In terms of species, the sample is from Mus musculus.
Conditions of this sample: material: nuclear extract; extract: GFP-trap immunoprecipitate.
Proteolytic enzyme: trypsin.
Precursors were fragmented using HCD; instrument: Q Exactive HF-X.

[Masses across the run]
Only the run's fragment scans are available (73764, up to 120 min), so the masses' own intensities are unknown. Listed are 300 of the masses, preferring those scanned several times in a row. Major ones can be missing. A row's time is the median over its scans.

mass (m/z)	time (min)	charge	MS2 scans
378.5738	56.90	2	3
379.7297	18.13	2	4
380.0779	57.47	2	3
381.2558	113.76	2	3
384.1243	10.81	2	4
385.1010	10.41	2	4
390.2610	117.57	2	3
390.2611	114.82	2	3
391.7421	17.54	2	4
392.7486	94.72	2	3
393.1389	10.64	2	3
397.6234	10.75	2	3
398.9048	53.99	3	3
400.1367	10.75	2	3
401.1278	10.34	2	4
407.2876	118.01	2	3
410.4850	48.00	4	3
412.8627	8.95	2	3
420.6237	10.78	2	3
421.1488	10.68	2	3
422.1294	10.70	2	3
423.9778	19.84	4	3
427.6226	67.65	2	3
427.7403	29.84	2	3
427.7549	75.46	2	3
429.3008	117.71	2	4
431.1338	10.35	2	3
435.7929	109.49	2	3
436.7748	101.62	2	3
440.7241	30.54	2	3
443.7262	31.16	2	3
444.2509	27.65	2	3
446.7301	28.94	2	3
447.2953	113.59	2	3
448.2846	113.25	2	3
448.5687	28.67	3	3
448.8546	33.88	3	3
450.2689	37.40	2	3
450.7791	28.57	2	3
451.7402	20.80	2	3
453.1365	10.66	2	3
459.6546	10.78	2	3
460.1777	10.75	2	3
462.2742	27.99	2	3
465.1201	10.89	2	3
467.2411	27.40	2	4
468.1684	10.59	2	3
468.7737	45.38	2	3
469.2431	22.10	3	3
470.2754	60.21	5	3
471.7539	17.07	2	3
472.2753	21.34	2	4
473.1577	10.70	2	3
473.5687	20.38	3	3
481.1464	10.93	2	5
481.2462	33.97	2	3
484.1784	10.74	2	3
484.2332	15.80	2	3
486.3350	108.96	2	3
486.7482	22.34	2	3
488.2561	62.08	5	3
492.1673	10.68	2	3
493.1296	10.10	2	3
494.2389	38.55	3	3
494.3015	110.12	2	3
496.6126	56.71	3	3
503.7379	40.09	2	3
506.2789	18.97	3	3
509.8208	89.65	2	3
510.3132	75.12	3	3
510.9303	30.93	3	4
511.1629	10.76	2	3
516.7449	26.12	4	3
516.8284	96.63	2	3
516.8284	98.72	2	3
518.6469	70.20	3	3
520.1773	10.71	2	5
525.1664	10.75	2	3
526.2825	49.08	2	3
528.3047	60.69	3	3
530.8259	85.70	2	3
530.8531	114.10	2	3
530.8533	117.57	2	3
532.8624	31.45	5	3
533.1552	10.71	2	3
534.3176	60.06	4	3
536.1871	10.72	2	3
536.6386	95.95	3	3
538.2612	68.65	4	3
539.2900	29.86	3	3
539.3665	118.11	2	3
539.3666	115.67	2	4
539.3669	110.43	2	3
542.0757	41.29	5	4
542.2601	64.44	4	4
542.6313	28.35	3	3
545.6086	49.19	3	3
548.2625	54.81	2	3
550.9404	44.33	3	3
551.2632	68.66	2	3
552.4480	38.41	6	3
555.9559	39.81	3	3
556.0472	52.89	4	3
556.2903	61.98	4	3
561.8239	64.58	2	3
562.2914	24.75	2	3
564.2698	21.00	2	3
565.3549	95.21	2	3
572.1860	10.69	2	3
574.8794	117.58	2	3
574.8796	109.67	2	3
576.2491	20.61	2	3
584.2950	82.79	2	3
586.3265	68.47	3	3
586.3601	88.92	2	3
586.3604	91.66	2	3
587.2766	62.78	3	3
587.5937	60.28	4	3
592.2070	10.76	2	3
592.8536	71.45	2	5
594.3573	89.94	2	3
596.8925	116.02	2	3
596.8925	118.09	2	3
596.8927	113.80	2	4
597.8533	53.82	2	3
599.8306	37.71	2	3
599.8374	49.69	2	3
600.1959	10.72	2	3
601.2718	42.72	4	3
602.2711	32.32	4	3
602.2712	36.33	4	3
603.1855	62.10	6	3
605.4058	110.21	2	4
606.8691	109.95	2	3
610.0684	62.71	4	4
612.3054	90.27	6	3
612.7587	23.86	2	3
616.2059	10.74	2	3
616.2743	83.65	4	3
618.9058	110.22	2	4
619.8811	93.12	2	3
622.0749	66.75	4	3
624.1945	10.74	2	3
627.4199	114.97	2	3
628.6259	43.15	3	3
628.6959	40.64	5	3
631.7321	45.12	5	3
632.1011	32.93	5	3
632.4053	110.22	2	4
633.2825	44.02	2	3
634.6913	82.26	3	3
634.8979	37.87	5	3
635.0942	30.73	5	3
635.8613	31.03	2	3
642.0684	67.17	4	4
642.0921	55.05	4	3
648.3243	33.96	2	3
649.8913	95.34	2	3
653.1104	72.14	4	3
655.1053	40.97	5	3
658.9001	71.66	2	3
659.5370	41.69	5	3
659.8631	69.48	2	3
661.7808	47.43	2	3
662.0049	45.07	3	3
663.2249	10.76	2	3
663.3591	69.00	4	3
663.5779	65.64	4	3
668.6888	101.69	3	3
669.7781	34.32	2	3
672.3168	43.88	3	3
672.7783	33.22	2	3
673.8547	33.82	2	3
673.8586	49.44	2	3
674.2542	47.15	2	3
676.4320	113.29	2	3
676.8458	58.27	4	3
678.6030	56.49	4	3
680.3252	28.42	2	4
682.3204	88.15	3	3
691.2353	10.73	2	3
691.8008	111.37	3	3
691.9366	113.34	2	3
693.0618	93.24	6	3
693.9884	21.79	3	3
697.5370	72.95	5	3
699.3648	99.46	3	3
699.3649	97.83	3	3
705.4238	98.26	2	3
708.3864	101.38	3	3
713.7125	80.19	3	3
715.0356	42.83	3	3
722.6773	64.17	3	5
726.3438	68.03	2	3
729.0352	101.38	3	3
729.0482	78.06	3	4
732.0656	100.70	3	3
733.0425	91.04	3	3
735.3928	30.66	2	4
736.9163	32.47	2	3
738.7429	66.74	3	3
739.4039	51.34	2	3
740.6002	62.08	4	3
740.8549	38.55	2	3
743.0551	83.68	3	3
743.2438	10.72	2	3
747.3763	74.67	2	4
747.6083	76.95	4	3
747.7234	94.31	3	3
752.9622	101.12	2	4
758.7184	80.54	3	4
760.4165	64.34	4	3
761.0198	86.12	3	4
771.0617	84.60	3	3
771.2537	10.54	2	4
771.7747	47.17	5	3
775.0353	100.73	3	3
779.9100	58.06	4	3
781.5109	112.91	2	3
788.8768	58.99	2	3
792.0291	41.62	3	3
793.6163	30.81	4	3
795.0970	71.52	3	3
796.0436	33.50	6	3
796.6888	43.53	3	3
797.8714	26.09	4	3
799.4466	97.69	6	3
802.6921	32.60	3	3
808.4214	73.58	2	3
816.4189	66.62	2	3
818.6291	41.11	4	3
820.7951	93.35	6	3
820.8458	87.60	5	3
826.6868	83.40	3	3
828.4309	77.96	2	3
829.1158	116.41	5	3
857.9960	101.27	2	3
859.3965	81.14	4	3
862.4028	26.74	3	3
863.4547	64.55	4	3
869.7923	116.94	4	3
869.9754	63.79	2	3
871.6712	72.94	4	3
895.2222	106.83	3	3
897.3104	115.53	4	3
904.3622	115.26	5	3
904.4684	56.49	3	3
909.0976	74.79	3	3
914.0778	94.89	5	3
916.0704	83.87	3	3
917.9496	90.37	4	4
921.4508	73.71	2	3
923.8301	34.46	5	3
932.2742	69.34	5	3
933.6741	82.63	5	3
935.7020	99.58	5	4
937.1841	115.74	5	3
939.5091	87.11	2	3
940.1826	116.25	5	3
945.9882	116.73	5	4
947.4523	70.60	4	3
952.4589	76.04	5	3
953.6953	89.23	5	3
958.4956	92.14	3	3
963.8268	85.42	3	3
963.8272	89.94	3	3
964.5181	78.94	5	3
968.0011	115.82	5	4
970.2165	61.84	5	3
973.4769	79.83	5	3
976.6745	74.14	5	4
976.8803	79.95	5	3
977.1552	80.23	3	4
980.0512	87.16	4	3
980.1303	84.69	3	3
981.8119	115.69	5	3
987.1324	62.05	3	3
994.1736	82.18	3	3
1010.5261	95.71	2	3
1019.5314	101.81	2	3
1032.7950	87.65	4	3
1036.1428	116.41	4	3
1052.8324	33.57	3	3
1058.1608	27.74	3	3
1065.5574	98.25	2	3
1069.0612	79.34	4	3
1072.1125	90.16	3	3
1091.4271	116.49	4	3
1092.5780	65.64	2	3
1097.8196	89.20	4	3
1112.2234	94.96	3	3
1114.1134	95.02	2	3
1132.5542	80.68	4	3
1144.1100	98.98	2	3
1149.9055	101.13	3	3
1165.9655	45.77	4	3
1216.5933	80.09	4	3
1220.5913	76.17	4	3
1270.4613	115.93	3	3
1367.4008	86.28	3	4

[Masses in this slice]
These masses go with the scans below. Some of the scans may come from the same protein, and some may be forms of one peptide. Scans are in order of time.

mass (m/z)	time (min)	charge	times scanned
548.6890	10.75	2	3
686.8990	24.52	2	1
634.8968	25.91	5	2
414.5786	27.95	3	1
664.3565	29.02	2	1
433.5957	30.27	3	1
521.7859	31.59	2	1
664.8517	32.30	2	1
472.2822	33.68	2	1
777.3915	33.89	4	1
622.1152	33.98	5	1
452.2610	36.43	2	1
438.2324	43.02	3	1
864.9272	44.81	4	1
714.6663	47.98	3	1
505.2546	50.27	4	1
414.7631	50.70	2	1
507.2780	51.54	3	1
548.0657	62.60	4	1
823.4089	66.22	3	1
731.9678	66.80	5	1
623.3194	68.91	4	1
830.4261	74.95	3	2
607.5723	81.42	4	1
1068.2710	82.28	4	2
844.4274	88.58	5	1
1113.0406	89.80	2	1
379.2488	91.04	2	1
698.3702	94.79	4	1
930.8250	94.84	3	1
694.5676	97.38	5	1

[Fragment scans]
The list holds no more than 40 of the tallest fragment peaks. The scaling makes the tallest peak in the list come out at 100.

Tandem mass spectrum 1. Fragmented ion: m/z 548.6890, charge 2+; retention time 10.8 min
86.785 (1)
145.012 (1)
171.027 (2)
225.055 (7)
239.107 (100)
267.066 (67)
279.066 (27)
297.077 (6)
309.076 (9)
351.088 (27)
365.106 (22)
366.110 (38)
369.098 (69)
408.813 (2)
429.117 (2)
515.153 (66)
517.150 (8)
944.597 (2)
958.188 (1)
Ion assignments: nothing assigned
Peptide candidates: unknown

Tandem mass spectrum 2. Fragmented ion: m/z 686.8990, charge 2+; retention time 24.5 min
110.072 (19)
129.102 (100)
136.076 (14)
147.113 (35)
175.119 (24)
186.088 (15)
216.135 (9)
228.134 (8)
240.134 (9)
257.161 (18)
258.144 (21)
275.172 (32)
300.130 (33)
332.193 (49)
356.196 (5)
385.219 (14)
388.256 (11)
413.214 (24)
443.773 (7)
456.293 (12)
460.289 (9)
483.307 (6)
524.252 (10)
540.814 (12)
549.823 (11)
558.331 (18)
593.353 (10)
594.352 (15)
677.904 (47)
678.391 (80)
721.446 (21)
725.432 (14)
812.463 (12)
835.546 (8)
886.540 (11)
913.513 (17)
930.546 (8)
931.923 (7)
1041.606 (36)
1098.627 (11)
Ion assignments: [(147.113, "y1 +K"), (275.172, "y2 +Q"), (332.193, "y3 +G"), (460.289, "y4 +K"), (483.307, "b4"), (725.432, "b6 +EL"), (812.463, "b7 +S"), (913.513, "b8 +T"), (1041.606, "b9 +K"), (1098.627, "b10 +G"), (549.823, "b10^2+"), (129.102, "y1-H2O"), (257.161, "y2-H2O"), (258.144, "y2-NH3"), (540.814, "b10-H2O^2+"), (678.391, "p-NH3^2+"), (186.088, "internal GQ"), (228.134, "internal IN")]
Peptide candidates:
1) RINVELSTKGQK (99%)
From: RNA-binding protein 14 (Rbm14, Q8C2Q3)

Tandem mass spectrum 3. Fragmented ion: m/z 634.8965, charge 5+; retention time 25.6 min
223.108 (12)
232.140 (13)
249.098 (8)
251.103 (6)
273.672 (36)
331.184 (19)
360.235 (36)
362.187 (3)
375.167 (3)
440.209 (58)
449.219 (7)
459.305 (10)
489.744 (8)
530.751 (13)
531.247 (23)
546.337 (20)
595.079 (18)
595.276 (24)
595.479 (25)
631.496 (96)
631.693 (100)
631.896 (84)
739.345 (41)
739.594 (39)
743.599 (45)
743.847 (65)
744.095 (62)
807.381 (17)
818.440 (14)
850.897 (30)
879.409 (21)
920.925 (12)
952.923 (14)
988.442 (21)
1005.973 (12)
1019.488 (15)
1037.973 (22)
Ion assignments: nothing assigned
Peptide candidates: none found

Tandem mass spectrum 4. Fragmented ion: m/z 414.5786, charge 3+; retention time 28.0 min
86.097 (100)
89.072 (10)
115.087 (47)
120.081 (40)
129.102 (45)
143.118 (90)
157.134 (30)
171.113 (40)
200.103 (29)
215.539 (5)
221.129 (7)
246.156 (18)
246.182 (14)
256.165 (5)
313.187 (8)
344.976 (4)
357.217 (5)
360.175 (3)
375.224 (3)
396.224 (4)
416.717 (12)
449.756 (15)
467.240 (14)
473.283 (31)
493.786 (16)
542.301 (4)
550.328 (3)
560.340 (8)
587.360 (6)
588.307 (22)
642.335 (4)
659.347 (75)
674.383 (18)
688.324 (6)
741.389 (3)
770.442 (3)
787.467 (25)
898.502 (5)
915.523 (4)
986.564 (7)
Ion assignments: [(246.182, "y2 +VK"), (375.224, "y3 +E"), (560.340, "y5 +GK"), (674.383, "y6 +N"), (787.467, "y7 +L"), (915.523, "y8 +Q"), (986.564, "y9 +A"), (493.786, "y9^2+"), (550.328, "y10^2+ +I"), (256.165, "b3 +AAI"), (129.102, "y1-H2O"), (357.217, "y3-H2O"), (770.442, "y7-NH3"), (898.502, "y8-NH3"), (449.756, "y8-NH3^2+"), (115.087, "a2"), (313.187, "internal IAQ"), (86.097, "imm L/I")]
Peptide candidates:
1) AAIAQLNGKEVK (99%)
From: RNA-binding protein 14 (Rbm14, Q8C2Q3)

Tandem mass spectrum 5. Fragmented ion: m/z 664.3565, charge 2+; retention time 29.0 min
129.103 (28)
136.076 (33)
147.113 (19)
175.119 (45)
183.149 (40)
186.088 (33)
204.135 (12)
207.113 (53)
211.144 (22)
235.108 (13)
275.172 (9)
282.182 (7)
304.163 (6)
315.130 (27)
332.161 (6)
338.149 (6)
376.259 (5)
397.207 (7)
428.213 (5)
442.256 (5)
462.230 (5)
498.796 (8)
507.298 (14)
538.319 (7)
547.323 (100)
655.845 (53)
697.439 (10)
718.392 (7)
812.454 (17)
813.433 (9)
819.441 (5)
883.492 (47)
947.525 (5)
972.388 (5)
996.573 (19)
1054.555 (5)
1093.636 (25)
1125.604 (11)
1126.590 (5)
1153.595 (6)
Ion assignments: [(175.119, "y1 +R"), (304.163, "y2 +E"), (507.298, "y8^2+"), (186.088, "b2 +NA"), (315.130, "b3 +E"), (428.213, "b4 +I"), (1153.595, "b10"), (442.256, "y3-H2O"), (1125.604, "y9-NH3"), (655.845, "p-NH3^2+")]
Peptide candidates:
1) NAEIAQQLRER (99%)
From: Mitochondrial inner membrane protein OXA1L (Oxa1l, Q8BGA9)

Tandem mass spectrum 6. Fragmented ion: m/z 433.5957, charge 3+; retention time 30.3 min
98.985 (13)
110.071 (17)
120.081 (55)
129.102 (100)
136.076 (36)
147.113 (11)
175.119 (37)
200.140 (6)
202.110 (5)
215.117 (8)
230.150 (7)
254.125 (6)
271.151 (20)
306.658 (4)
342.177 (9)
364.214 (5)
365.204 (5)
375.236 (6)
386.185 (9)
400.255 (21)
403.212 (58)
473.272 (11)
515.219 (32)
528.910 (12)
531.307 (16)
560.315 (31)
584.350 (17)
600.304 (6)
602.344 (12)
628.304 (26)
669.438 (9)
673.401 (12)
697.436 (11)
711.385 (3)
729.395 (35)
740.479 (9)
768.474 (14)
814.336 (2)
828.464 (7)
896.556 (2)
Ion assignments: [(175.119, "y1 +R"), (403.212, "y3 +PM"), (202.110, "y3^2+"), (531.307, "y4 +K"), (602.344, "y5 +A"), (584.350, "b5"), (697.436, "b6 +L"), (768.474, "b7 +A"), (386.185, "y3-NH3"), (669.438, "a6"), (740.479, "a7")]
Peptide candidates:
1) TIRVNLAKPMR (99%)
From: Peptidyl-prolyl cis-trans isomerase E (Ppie, Q9QZH3)
Probable co-eluting peptide: RDNELIGQTVR [z=3] - y3 375.236, b4 515.219, y5 560.315, b5 628.304, y6 673.401

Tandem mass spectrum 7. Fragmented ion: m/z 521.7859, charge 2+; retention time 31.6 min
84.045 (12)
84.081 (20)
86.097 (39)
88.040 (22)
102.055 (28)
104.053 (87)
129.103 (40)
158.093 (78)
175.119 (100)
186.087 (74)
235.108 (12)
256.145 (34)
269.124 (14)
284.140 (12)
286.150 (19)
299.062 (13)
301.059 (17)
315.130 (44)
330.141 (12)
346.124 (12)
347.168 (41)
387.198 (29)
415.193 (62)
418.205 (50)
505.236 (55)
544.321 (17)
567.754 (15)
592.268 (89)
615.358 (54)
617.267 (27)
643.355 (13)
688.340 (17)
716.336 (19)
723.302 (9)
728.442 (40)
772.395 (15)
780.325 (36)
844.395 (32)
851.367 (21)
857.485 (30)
Against scan 5, the neutral mass is about 285.14 Da lighter. Shared peaks include scan 5's b2, b3 and y1.
Ion assignments: [(175.119, "y1 +R"), (544.321, "y4 +QQL"), (615.358, "y5 +A"), (728.442, "y6 +I"), (857.485, "y7 +E"), (186.087, "b2 +NA"), (315.130, "b3 +E"), (158.093, "a2"), (84.045, "imm E-H2O"), (86.097, "imm L/I"), (102.055, "imm E")]
Peptide candidates:
1) NAEIAQQLR (99%)
From: Mitochondrial inner membrane protein OXA1L (Oxa1l, Q8BGA9)

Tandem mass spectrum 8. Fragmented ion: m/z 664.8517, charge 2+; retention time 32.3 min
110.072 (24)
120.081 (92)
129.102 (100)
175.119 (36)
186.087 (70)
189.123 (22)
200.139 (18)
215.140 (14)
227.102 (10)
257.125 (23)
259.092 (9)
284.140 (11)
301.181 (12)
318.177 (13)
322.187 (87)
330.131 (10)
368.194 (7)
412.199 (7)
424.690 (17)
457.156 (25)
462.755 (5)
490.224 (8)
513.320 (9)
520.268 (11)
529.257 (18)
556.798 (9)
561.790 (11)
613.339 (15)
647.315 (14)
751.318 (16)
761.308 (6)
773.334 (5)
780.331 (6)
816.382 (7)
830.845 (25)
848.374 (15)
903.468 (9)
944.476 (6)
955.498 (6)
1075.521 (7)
Ion assignments: [(189.123, "y2 +LG"), (816.382, "y7"), (944.476, "y8 +K"), (186.087, "b2 +AN"), (257.125, "b3 +A"), (513.320, "b5 +KK"), (462.755, "b8^2+ +PWQ"), (520.268, "b9^2+ +D"), (368.194, "b4-NH3"), (561.790, "b10-H2O^2+"), (412.199, "internal PWQ")]
Peptide candidates:
1) ANAKKPWQDTLG (99%)
From: Mitochondrial inner membrane protein OXA1L (Oxa1l, Q8BGA9)

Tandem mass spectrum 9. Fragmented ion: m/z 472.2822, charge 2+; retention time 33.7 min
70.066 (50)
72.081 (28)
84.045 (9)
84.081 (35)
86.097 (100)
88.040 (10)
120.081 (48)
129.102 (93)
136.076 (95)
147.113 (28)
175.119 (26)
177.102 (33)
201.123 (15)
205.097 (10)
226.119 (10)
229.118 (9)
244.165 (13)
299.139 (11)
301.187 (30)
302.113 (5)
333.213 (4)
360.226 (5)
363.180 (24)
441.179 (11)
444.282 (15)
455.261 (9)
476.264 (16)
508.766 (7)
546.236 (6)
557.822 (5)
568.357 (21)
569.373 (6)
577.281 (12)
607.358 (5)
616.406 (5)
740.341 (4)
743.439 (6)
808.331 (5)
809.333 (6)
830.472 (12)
Ion assignments: [(147.113, "y1 +K"), (360.226, "y3 +NV"), (743.439, "y7"), (830.472, "y8 +S"), (201.123, "b2 +IS"), (129.102, "y1-H2O"), (72.081, "imm V"), (84.045, "imm Q-NH3"), (84.081, "imm K-NH3"), (86.097, "imm L/I")]
Peptide candidates:
1) ISGVQVNVK (65%)
From: Chromodomain-helicase-DNA-binding protein 2 (Chd2, E9PZM4), if the peptide is right
Probable co-eluting peptide: MREEFDKIGMR [z=3] - y1 175.119, y3 363.180, y4 476.264, b4 546.236, b6 808.331

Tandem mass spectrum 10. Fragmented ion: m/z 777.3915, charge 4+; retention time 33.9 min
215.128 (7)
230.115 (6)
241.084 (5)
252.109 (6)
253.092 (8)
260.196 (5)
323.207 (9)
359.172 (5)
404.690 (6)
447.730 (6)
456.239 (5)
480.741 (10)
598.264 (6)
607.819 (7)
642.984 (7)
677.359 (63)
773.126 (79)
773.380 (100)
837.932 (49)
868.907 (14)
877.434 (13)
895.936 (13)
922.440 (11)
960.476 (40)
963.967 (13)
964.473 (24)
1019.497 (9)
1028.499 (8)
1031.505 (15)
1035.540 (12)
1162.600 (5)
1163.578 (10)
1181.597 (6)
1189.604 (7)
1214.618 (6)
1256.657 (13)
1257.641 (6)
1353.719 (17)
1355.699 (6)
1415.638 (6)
Ion assignments: [(260.196, "y2 +IK"), (960.476, "y9"), (480.741, "y9^2+"), (1031.505, "y10 +A"), (1256.657, "y12 +PK"), (1353.719, "y13 +P"), (677.359, "y13^2+"), (837.932, "y16^2+ +PSH"), (963.967, "y18^2+ +HD"), (642.984, "y18^3+"), (1189.604, "y22^2+"), (230.115, "b2 +QT"), (877.434, "b15^2+"), (1019.497, "y19-NH3^2+"), (359.172, "b3-H2O"), (598.264, "b5-NH3"), (404.690, "b7-H2O^2+"), (922.440, "b8-NH3"), (1035.540, "b9-NH3"), (1162.600, "b10-H2O"), (1163.578, "b10-NH3"), (868.907, "b15-NH3^2+"), (773.126, "p-NH3^4+"), (252.109, "internal HN"), (253.092, "internal HD"), (323.207, "internal PPK"), (773.380, "p-NH3^4+ isotope"), (964.473, "y18^2+ isotope")]
Peptide candidates:
1) QTFTHNPLLQHDPSHPPKAPNSNNSSIK (90%)
From: Mitochondrial inner membrane protein OXA1L (Oxa1l, Q8BGA9)

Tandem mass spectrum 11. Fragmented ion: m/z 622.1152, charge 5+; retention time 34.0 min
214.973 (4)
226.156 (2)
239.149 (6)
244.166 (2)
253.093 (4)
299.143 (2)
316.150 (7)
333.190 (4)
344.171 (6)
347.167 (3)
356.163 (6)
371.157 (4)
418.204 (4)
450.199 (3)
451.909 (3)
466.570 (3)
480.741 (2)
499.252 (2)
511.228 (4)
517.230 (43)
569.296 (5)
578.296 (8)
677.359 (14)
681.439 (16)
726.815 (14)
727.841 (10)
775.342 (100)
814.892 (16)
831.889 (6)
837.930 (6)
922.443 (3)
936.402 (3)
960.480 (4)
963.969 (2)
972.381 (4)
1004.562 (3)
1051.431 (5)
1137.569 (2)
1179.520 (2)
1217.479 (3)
Same neutral mass as scan 10, at another charge and at about the same time. Recurring here: that scan's y9, y9^2+, y13^2+, y16^2+ and y18^2+.
Ion assignments: [(960.480, "y9"), (480.741, "y9^2+"), (677.359, "y13^2+"), (451.909, "y13^3+"), (837.930, "y16^2+ +PSH"), (963.969, "y18^2+ +HD"), (299.143, "b5-H2O^2+"), (356.163, "b6-H2O^2+"), (922.443, "b8-NH3")]
Peptide candidates:
1) QTFTHNPLLQHDPSHPPKAPNSNNSSIK (60%)
From: Mitochondrial inner membrane protein OXA1L (Oxa1l, Q8BGA9), if the peptide is right
Probable co-eluting peptide: SDLPGSEKDNEDGSTWK [z=3] - b3 316.150, y2 333.190, y5 578.296, y8 936.402, y9 1051.431, y10 1179.520

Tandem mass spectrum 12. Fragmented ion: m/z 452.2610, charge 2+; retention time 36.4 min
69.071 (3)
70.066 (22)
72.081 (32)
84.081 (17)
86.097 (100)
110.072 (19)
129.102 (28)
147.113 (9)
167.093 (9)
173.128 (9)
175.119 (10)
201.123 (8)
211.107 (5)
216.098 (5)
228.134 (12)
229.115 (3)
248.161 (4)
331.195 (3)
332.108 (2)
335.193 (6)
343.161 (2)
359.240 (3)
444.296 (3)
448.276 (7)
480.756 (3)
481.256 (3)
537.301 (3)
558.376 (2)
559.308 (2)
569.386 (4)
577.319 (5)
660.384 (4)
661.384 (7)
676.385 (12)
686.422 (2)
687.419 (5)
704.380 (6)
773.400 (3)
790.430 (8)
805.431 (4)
Ion assignments: [(147.113, "y1 +K"), (248.161, "y2 +T"), (335.193, "y3 +S"), (448.276, "y4 +L"), (577.319, "y5 +E"), (676.385, "y6 +V"), (790.430, "y7 +N"), (228.134, "b2 +IN"), (129.102, "y1-H2O"), (559.308, "y5-H2O"), (773.400, "y7-NH3"), (211.107, "b2-NH3"), (173.128, "internal LS-CO"), (201.123, "internal LS"), (343.161, "internal NVE"), (72.081, "imm V"), (84.081, "imm K-NH3"), (86.097, "imm L/I")]
Peptide candidates:
1) INVELSTK (99%)
From: RNA-binding protein 14 (Rbm14, Q8C2Q3)

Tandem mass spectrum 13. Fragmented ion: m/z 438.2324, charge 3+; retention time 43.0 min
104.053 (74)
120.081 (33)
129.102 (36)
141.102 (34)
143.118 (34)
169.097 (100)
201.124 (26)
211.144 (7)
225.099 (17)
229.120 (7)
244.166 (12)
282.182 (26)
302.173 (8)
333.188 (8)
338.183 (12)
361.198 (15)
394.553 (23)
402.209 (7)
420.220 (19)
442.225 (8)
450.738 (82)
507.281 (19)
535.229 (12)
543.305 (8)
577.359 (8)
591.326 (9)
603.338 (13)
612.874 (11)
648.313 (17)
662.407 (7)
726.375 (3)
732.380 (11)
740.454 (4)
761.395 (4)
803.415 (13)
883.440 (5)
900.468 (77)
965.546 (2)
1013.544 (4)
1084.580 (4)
Ion assignments: [(361.198, "y2 +WR"), (603.338, "y4 +NK"), (302.173, "y4^2+"), (732.380, "y5 +E"), (803.415, "y6 +A"), (402.209, "y6^2+"), (900.468, "y7 +P"), (450.738, "y7^2+"), (1013.544, "y8 +L"), (507.281, "y8^2+"), (1084.580, "y9 +A"), (591.326, "y10^2+ +P"), (394.553, "y10^3+"), (883.440, "y7-NH3"), (442.225, "y7-NH3^2+"), (141.102, "internal PA-CO"), (169.097, "internal PA"), (211.144, "internal LP"), (282.182, "internal PAL"), (104.053, "imm M")]
Peptide candidates:
1) MPALPAENKWR (99%)
From: Centrosomal protein of 41 kDa (Cep41, Q99NF3)

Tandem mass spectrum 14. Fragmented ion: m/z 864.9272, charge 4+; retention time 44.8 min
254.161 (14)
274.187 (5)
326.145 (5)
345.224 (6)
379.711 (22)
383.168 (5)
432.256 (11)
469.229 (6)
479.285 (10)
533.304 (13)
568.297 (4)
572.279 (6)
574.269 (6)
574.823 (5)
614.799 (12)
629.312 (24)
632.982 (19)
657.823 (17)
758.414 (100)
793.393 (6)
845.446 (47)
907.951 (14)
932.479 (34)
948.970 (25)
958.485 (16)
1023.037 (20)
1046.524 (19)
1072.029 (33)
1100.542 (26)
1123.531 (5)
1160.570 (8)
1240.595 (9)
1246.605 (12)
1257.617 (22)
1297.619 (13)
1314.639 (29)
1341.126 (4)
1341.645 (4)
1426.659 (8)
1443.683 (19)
Ion assignments: [(274.187, "y2 +VR"), (345.224, "y3 +A"), (432.256, "y4 +S"), (533.304, "y5 +T"), (758.414, "y7 +PQ"), (379.711, "y7^2+"), (845.446, "y8 +S"), (932.479, "y9 +S"), (1046.524, "y10 +N"), (1160.570, "y11 +N"), (1257.617, "y12 +P"), (629.312, "y12^2+"), (1314.639, "y13 +G"), (657.823, "y13^2+"), (1443.683, "y14 +E"), (254.161, "b2 +RP"), (574.269, "b10^2+"), (1246.605, "b11 +V"), (793.393, "b14^2+ +PEI"), (572.279, "b15^3+ +E"), (1072.029, "b19^2+"), (1100.542, "b20^2+ +G"), (1240.595, "y12-NH3"), (1297.619, "y13-NH3"), (1426.659, "y14-NH3"), (479.285, "b4-H3PO4"), (574.823, "b11-H3PO4^2+"), (614.799, "b11-H2O^2+"), (948.970, "b17-H2O^2+"), (1023.037, "b19-H3PO4^2+"), (1341.126, "b25-H2O^2+"), (326.145, "internal PNN"), (383.168, "internal GPNN"), (469.229, "internal PEIE"), (568.297, "internal PEIEV")]
Peptide candidates:
1) RPRS[+79.9663]PGSNSKVPEIEVTVEGPNNSSPQTSAVR (45%)
From: General transcription factor II-I (Gtf2i, Q9ESZ8), if the peptide is right

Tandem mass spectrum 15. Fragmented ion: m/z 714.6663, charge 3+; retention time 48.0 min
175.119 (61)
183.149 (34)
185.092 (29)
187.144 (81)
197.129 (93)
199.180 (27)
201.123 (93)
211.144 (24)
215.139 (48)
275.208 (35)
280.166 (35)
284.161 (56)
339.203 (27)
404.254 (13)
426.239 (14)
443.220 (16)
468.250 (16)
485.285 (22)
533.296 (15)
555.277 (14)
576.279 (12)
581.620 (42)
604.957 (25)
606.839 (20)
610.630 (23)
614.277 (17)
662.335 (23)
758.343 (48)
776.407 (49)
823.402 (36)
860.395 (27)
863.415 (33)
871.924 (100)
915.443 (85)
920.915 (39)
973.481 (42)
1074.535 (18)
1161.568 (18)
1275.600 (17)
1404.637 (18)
Ion assignments: [(275.208, "y2 +KK"), (404.254, "y3 +E"), (533.296, "y4 +E"), (662.335, "y5 +E"), (920.915, "y15^2+"), (614.277, "y15^3+"), (215.139, "b2 +LT"), (860.395, "y7-H3PO4"), (973.481, "y8-H3PO4"), (1074.535, "y9-H3PO4"), (1161.568, "y10-H3PO4"), (1275.600, "y11-H3PO4"), (823.402, "y14-H3PO4^2+"), (871.924, "y15-H3PO4^2+"), (915.443, "y16-H3PO4^2+"), (197.129, "b2-H2O"), (284.161, "b3-H2O"), (187.144, "a2"), (183.149, "internal PL-CO"), (185.092, "internal SP"), (211.144, "internal PL"), (339.203, "internal PLQ")]
Peptide candidates:
1) LTSPLQENSTLS[+79.9663]EEEEKK (98%)
From: Transcription factor Ovo-like 2 (Ovol2, Q8CIV7)

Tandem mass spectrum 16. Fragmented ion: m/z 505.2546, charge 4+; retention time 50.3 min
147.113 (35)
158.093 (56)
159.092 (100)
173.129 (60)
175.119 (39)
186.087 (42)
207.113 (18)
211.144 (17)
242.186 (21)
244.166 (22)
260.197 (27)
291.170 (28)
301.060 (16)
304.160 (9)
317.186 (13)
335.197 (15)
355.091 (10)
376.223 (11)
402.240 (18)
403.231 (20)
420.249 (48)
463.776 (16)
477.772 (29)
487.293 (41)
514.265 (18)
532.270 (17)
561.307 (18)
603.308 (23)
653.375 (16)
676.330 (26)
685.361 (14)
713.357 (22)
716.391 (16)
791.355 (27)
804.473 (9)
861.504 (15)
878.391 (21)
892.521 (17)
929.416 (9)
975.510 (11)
Ion assignments: [(147.113, "y1 +K"), (260.197, "y2 +L"), (561.307, "y4 +DW"), (676.330, "y5 +D"), (791.355, "y6 +D"), (878.391, "y7 +S"), (242.186, "b2 +IK"), (477.772, "b9^2+"), (159.092, "imm W")]
Peptide candidates:
1) IKEGSSRPVWSDDDWLK (99%)
From: Peptidyl-prolyl cis-trans isomerase E (Ppie, Q9QZH3)

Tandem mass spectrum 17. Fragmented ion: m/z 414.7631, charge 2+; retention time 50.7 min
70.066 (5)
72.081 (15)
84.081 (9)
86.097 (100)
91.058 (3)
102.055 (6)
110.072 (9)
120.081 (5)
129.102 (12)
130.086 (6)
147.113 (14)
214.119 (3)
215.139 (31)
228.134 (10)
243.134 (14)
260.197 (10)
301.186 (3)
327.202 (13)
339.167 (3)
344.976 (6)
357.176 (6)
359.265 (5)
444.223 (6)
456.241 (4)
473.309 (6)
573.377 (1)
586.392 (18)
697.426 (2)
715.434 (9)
Ion assignments: [(147.113, "y1 +K"), (260.197, "y2 +L"), (359.265, "y3 +V"), (473.309, "y4 +N"), (586.392, "y5 +I"), (715.434, "y6 +E"), (243.134, "b2 +LE"), (129.102, "y1-H2O"), (130.086, "y1-NH3"), (697.426, "y6-H2O"), (215.139, "a2"), (214.119, "internal NV"), (228.134, "internal IN"), (327.202, "internal INV"), (339.167, "internal EIN-H2O"), (357.176, "internal EIN"), (72.081, "imm V"), (84.081, "imm K-NH3"), (86.097, "imm L/I"), (102.055, "imm E")]
Peptide candidates:
1) LEINVLK (99%)
From: Dual specificity protein kinase CLK3 (Clk3, O35492)

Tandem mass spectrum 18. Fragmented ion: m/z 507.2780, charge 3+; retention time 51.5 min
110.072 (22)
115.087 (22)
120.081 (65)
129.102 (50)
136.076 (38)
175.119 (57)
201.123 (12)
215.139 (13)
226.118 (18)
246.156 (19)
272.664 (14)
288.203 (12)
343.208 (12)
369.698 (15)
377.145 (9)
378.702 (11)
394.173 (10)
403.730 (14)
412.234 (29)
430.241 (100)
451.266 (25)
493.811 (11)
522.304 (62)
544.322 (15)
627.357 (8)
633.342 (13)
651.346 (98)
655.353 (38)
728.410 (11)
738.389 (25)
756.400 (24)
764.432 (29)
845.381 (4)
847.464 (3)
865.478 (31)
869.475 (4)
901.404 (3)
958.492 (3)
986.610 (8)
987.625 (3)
Ion assignments: [(175.119, "y1 +R"), (288.203, "y2 +I"), (451.266, "y3 +Y"), (522.304, "y4 +A"), (651.346, "y5 +E"), (764.432, "y6 +L"), (865.478, "y7 +T"), (343.208, "b3 +RSV"), (430.241, "b4 +S"), (655.353, "b6 +PQ"), (756.400, "b7 +T"), (378.702, "b7^2+"), (847.464, "y7-H2O"), (412.234, "b4-H2O"), (738.389, "b7-H2O"), (369.698, "b7-H2O^2+"), (627.357, "a6"), (728.410, "a7"), (215.139, "internal TL"), (226.118, "internal PQ"), (136.076, "imm Y")]
Peptide candidates:
1) RSVSPQTLEAYIR (99%)
From: Spastin (Spast, Q9QYY8)

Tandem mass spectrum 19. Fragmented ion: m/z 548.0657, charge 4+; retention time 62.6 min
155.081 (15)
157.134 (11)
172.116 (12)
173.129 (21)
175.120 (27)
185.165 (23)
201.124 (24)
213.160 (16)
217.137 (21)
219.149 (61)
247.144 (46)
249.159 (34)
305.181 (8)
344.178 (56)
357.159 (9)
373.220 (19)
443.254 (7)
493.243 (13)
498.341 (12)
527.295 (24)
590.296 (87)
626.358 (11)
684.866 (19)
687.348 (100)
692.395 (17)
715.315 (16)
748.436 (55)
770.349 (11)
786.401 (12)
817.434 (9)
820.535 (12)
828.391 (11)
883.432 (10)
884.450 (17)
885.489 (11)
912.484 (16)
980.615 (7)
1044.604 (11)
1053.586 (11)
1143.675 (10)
Ion assignments: [(305.181, "y3 +ASK"), (493.243, "y5 +GM"), (590.296, "y6 +P"), (687.348, "y7 +P"), (344.178, "y7^2+"), (247.144, "b2 +FV"), (219.149, "a2"), (155.081, "internal PG"), (185.165, "internal LV-CO"), (213.160, "internal LV"), (357.159, "internal PGMA")]
Peptide candidates:
1) FVVKKPELVVSYLPPGMASK (90%)
From: General transcription factor II-I (Gtf2i, Q9ESZ8)

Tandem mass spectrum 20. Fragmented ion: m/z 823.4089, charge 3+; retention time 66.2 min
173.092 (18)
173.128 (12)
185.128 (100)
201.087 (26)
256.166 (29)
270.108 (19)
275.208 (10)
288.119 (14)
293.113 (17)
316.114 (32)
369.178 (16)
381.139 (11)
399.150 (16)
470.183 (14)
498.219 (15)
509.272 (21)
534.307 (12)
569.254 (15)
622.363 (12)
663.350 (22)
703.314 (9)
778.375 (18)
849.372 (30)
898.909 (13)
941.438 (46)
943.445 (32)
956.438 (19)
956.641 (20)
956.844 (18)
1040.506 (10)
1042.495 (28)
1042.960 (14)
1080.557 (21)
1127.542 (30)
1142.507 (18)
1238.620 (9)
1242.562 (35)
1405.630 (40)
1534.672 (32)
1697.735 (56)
Ion assignments: [(509.272, "y4"), (622.363, "y5 +L"), (1080.557, "y9"), (1238.620, "y11 +SA"), (185.128, "b2 +LA"), (943.445, "b8"), (270.108, "internal ATD-H2O"), (288.119, "internal ATD")]
Peptide candidates:
1) LAETRENEVSTSATDELLSQFK (90%)
From: Chromodomain-helicase-DNA-binding protein 2 (Chd2, E9PZM4)

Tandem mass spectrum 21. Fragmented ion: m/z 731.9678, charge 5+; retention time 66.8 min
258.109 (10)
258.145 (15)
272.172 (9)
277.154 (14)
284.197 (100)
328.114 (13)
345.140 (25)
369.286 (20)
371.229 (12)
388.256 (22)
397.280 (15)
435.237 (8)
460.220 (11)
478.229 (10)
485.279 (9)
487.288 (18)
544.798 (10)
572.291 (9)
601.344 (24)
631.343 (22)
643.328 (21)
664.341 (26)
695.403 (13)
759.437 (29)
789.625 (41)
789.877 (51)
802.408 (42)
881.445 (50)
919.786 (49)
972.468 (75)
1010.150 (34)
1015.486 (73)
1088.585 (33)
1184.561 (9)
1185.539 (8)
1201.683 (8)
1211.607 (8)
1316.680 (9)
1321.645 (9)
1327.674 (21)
Ion assignments: [(388.256, "y3 +LQK"), (631.343, "y5 +QD"), (759.437, "y6 +K"), (487.288, "y8^2+ +TL"), (1088.585, "y9 +D"), (544.798, "y9^2+"), (1201.683, "y10 +I"), (601.344, "y10^2+"), (1211.607, "y21^2+"), (881.445, "y23^3+ +GY"), (919.786, "y24^3+ +D"), (972.468, "y26^3+ +SA"), (1015.486, "y27^3+ +E"), (284.197, "b3 +LGL"), (397.280, "b4 +L"), (1321.645, "b13"), (643.328, "b18^3+"), (258.145, "y2-NH3"), (371.229, "y3-NH3"), (485.279, "y4-H2O"), (369.286, "a4"), (258.109, "internal QE"), (345.140, "internal SQE")]
Peptide candidates:
1) LGLLSQESADGYSHLREAPADEDIDTLKQDLQK (99%)
From: Ankycorbin (Rai14, Q9EP71)
Probable co-eluting peptide: IYNSIYIGSQDALIAHYPR [z=3] - y2 272.172, b2 277.154, y3 435.237, b4 478.229, y4 572.291, y12 1327.674

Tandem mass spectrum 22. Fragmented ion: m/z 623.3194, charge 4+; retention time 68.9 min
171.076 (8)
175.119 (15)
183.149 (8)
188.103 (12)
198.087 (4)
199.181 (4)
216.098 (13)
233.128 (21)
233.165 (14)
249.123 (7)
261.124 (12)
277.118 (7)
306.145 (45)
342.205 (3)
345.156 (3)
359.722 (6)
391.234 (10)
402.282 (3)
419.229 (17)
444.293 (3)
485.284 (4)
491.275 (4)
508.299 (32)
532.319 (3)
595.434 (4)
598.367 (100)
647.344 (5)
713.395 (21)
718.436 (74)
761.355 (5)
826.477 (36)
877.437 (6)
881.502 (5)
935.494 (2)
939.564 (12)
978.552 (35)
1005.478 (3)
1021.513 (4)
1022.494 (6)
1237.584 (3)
Ion assignments: [(175.119, "y1 +R"), (508.299, "y4 +PHV"), (718.436, "y6 +PL"), (359.722, "y6^2+"), (881.502, "y7 +Y"), (978.552, "y8 +P"), (216.098, "b2 +NT"), (1237.584, "b10"), (491.275, "y4-NH3"), (198.087, "b2-H2O"), (345.156, "b3-H2O"), (188.103, "a2")]
Peptide candidates:
1) NTFEFLKENNFQPYPLPHVR (90%)
From: Dual specificity protein kinase CLK3 (Clk3, O35492)

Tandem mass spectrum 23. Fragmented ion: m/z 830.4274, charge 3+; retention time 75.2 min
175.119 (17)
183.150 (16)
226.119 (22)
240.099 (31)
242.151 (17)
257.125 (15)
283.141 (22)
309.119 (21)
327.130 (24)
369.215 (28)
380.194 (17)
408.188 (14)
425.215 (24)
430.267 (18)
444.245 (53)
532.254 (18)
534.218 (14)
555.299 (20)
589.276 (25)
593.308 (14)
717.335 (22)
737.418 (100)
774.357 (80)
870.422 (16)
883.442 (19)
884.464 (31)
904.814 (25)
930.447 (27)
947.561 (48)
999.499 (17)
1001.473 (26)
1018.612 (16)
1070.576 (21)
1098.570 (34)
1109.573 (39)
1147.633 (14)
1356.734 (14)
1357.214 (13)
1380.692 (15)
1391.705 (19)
Ion assignments: [(175.119, "y1 +R"), (884.464, "y7"), (1109.573, "y9 +PQ"), (1391.705, "y12 +PAN"), (999.499, "b9"), (1098.570, "b10 +V"), (1380.692, "b13 +PAN"), (1070.576, "a10")]
Peptide candidates:
1) GDFNIRAPQVPANPQFFSLSQR (60%)
From: Uncharacterized protein (8030474K03Rik, Q8BZY1), if the peptide is right

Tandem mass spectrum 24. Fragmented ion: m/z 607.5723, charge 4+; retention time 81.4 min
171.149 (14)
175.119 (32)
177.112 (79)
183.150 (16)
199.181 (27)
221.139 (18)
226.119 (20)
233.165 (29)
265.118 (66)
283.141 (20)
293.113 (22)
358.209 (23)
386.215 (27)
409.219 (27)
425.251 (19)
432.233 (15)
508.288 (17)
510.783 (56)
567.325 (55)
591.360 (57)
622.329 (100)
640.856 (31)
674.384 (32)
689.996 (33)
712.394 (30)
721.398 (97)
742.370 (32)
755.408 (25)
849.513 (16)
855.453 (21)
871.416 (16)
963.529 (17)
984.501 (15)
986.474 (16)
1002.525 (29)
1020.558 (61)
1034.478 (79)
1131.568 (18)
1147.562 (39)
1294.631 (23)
Ion assignments: [(175.119, "y1 +R"), (409.219, "y3 +FS"), (508.288, "y4 +V"), (622.329, "y5 +N"), (721.398, "y6 +V"), (425.251, "y7^2+ +K"), (963.529, "y8 +N"), (1020.558, "y9 +G"), (510.783, "y9^2+"), (567.325, "y10^2+ +I"), (640.856, "y11^2+ +F"), (712.394, "y18^3+"), (755.408, "y19^3+ +E"), (293.113, "b2 +YE"), (1034.478, "b8"), (1147.562, "b9 +L"), (1294.631, "b10 +F"), (265.118, "a2")]
Peptide candidates:
1) YEDLRLEDLFIGNKVNVFSR (99%)
From: Nucleoside diphosphate kinase homolog 7 (Nme7, Q9QXL8)

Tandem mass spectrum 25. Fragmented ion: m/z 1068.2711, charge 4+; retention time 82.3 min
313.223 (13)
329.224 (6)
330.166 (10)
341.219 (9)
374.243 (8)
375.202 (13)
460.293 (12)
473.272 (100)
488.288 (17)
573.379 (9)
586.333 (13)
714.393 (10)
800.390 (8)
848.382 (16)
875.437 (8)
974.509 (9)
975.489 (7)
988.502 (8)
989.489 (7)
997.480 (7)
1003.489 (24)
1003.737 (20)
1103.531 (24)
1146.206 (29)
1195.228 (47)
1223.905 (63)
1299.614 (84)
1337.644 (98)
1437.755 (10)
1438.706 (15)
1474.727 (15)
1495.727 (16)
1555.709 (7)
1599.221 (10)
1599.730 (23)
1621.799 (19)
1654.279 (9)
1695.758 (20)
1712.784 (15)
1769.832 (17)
Ion assignments: nothing assigned
Peptide candidates: unassigned

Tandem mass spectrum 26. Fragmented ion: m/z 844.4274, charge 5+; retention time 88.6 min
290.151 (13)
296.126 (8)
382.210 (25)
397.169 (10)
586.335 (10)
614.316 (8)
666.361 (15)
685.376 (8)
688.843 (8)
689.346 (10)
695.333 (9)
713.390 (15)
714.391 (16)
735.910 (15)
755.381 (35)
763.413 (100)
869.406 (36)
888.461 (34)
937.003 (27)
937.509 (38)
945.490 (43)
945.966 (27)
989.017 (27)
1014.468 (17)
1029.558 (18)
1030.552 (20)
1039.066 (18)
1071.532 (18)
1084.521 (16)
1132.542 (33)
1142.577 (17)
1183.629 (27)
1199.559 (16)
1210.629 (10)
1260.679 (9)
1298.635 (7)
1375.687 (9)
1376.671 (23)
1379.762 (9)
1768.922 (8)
Ion assignments: [(755.381, "y6"), (1071.532, "y9 +STQ"), (1142.577, "y10 +A"), (1376.671, "y12 +SF"), (688.843, "y12^2+"), (1132.542, "y21^2+"), (614.316, "b5"), (713.390, "b6 +V"), (763.413, "b13^2+"), (937.509, "b8-H2O"), (689.346, "y12^2+ isotope")]
Peptide candidates:
1) KDLQEVIELTKDLLSTQPSETLASSDSFASTQPTHSWK (60%)
From: Survival of motor neuron-related-splicing factor 30 (Smndc1, Q8BGT7), if the peptide is right

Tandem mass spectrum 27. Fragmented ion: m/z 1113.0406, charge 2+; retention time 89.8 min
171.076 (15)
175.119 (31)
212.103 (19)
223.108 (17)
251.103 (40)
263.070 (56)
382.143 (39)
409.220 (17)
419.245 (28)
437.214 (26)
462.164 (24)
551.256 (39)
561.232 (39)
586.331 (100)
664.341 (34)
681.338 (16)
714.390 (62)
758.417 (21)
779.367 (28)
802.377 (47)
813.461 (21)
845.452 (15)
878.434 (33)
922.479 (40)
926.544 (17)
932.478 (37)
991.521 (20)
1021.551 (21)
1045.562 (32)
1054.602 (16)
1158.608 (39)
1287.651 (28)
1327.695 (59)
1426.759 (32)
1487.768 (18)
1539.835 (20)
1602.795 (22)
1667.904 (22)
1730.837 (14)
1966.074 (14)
Ion assignments: [(175.119, "y1 +R"), (419.245, "y3 +LM"), (681.338, "y5 +FD"), (922.479, "y7 +QL"), (1021.551, "y8 +V"), (1158.608, "y9 +H"), (1287.651, "y10 +E"), (1487.768, "y12 +SL"), (1602.795, "y13 +D"), (251.103, "b2 +SY"), (382.143, "b3 +M"), (223.108, "a2")]
Peptide candidates:
1) SYMLQDSLEHVQLFDLMR (99%)
From: Dual specificity protein kinase CLK3 (Clk3, O35492)

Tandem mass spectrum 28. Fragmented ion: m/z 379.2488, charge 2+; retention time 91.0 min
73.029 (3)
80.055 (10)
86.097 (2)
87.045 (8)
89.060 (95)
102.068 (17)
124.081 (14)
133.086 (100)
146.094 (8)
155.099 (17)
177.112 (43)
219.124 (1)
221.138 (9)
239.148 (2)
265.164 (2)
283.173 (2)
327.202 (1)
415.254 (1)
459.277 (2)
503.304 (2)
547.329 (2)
Ion assignments: nothing assigned
Peptide candidates: unknown

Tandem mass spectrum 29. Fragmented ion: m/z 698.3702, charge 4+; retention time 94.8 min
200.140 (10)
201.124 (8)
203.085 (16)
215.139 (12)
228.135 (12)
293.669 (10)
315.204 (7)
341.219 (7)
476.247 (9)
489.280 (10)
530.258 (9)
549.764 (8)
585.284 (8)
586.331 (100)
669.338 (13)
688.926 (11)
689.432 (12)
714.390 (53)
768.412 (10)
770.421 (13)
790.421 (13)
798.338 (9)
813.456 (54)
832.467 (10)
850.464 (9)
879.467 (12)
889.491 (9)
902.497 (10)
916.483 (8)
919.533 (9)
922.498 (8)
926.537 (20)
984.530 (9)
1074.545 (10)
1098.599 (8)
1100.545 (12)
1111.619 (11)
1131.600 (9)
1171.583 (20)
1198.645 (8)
Ion assignments: [(476.247, "y5"), (889.491, "y9"), (1074.545, "y19^2+"), (203.085, "b2 +MA")]
Peptide candidates:
1) MALTLLDYLFHREVQAVSNLSGQGK (60%)
From: Protein BANP (Banp, Q8VBU8), if the peptide is right

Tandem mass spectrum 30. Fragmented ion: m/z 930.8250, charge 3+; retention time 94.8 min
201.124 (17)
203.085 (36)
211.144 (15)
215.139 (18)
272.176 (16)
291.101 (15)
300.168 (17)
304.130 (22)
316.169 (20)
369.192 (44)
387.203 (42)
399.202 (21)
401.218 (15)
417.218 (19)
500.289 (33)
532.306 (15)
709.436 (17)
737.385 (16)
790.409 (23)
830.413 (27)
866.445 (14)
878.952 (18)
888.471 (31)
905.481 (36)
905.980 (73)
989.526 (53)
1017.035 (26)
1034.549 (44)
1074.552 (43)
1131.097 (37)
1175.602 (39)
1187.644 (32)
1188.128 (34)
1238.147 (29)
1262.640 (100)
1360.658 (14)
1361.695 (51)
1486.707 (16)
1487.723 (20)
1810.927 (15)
Ion assignments: [(790.409, "y8"), (1187.644, "y12"), (878.952, "y16^2+"), (1017.035, "y18^2+ +YL"), (1074.552, "y19^2+ +D"), (1131.097, "y20^2+ +L"), (1238.147, "y22^2+ +TL"), (203.085, "b2 +MA"), (316.169, "b3 +L"), (417.218, "b4 +T"), (1034.549, "b9"), (399.202, "b4-H2O")]
Peptide candidates:
1) MALTLLDYLFHREVQAVSNLSGQGK (90%)
From: Protein BANP (Banp, Q8VBU8)

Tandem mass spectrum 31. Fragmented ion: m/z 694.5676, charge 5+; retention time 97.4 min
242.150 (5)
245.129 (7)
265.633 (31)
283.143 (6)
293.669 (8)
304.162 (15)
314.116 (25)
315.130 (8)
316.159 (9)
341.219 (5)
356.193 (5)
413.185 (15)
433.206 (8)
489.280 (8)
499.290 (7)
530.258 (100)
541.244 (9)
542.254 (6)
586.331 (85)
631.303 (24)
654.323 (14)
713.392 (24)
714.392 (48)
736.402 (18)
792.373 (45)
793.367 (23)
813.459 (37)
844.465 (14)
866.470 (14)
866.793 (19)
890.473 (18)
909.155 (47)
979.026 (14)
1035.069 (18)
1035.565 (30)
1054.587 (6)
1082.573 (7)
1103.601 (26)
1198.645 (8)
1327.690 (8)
Ion assignments: [(304.162, "y2 +ER"), (433.206, "y3 +E"), (530.258, "y4 +P"), (265.633, "y4^2+"), (631.303, "y5 +T"), (316.159, "y5^2+"), (792.373, "b6"), (1035.069, "b18^2+"), (1103.601, "b19^2+ +H"), (866.470, "b22^3+ +PFF"), (909.155, "b24^3+ +AG"), (242.150, "internal AGL"), (245.129, "internal PF"), (1035.565, "b18^2+ isotope")]
Peptide candidates:
1) RMLEFDPAQRITLAEALLHPFFAGLTPEER (90%)
From: Dual specificity protein kinase CLK3 (Clk3, O35492)

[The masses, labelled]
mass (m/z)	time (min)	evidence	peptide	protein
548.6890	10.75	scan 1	no label	-
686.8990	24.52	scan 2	RINVELSTKGQK	Rbm14
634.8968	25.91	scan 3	no label	-
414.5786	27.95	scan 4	AAIAQLNGKEVK	Rbm14
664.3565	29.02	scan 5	NAEIAQQLRER	Oxa1l
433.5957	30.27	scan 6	TIRVNLAKPMR	Ppie
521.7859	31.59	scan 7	NAEIAQQLR	Oxa1l
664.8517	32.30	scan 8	ANAKKPWQDTLG	Oxa1l
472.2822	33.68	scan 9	ISGVQVNVK (uncertain)	Chd2, if the peptide is right
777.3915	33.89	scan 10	QTFTHNPLLQHDPSHPPKAPNSNNSSIK	Oxa1l
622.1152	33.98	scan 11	QTFTHNPLLQHDPSHPPKAPNSNNSSIK (uncertain)	Oxa1l, if the peptide is right
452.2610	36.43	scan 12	INVELSTK	Rbm14
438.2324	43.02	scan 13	MPALPAENKWR	Cep41
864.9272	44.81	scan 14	RPRS[+79.9663]PGSNSKVPEIEVTVEGPNNSSPQTSAVR (only a guess)	Gtf2i, if the peptide is right
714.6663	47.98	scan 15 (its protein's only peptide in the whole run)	LTSPLQENSTLS[+79.9663]EEEEKK	Ovol2 (rests on one peptide)
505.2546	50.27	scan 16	IKEGSSRPVWSDDDWLK	Ppie
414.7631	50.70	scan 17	LEINVLK	Clk3
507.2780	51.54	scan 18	RSVSPQTLEAYIR	Spast
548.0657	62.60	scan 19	FVVKKPELVVSYLPPGMASK	Gtf2i
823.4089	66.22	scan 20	LAETRENEVSTSATDELLSQFK	Chd2
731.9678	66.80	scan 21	LGLLSQESADGYSHLREAPADEDIDTLKQDLQK	Rai14
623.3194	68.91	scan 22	NTFEFLKENNFQPYPLPHVR	Clk3
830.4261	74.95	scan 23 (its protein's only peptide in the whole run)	GDFNIRAPQVPANPQFFSLSQR (uncertain)	Uncharacterized protein (Q8BZY1), if the peptide is right (rests on one peptide)
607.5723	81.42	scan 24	YEDLRLEDLFIGNKVNVFSR	Nme7
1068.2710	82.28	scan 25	no label	-
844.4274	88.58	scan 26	KDLQEVIELTKDLLSTQPSETLASSDSFASTQPTHSWK (uncertain)	Smndc1, if the peptide is right
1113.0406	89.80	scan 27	SYMLQDSLEHVQLFDLMR	Clk3
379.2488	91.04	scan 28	no label	-
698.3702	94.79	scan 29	MALTLLDYLFHREVQAVSNLSGQGK (uncertain)	Banp, if the peptide is right
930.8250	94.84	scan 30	MALTLLDYLFHREVQAVSNLSGQGK	Banp
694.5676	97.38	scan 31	RMLEFDPAQRITLAEALLHPFFAGLTPEER	Clk3

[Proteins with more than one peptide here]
- Scans 2, 4 and 12: 3 peptides of RNA-binding protein 14 (Rbm14, Q8C2Q3). These scans cover residues 127-138 and 141-152 of its 669 residues.
- Scans 5, 7, 8 and 10: 4 peptides of Mitochondrial inner membrane protein OXA1L (Oxa1l, Q8BGA9). These scans cover residues 366-376 and 394-433 of its 433 residues. Scan 11 may belong here too.
- Scans 6 and 16: 2 peptides of Peptidyl-prolyl cis-trans isomerase E (Ppie, Q9QZH3). These scans cover residues 76-103 of its 301 residues.
- Scans 17, 22, 27 and 31: 4 peptides of Dual specificity protein kinase CLK3 (Clk3, O35492). These scans cover residues 200-206, 242-261 and 433-480 of its 490 residues.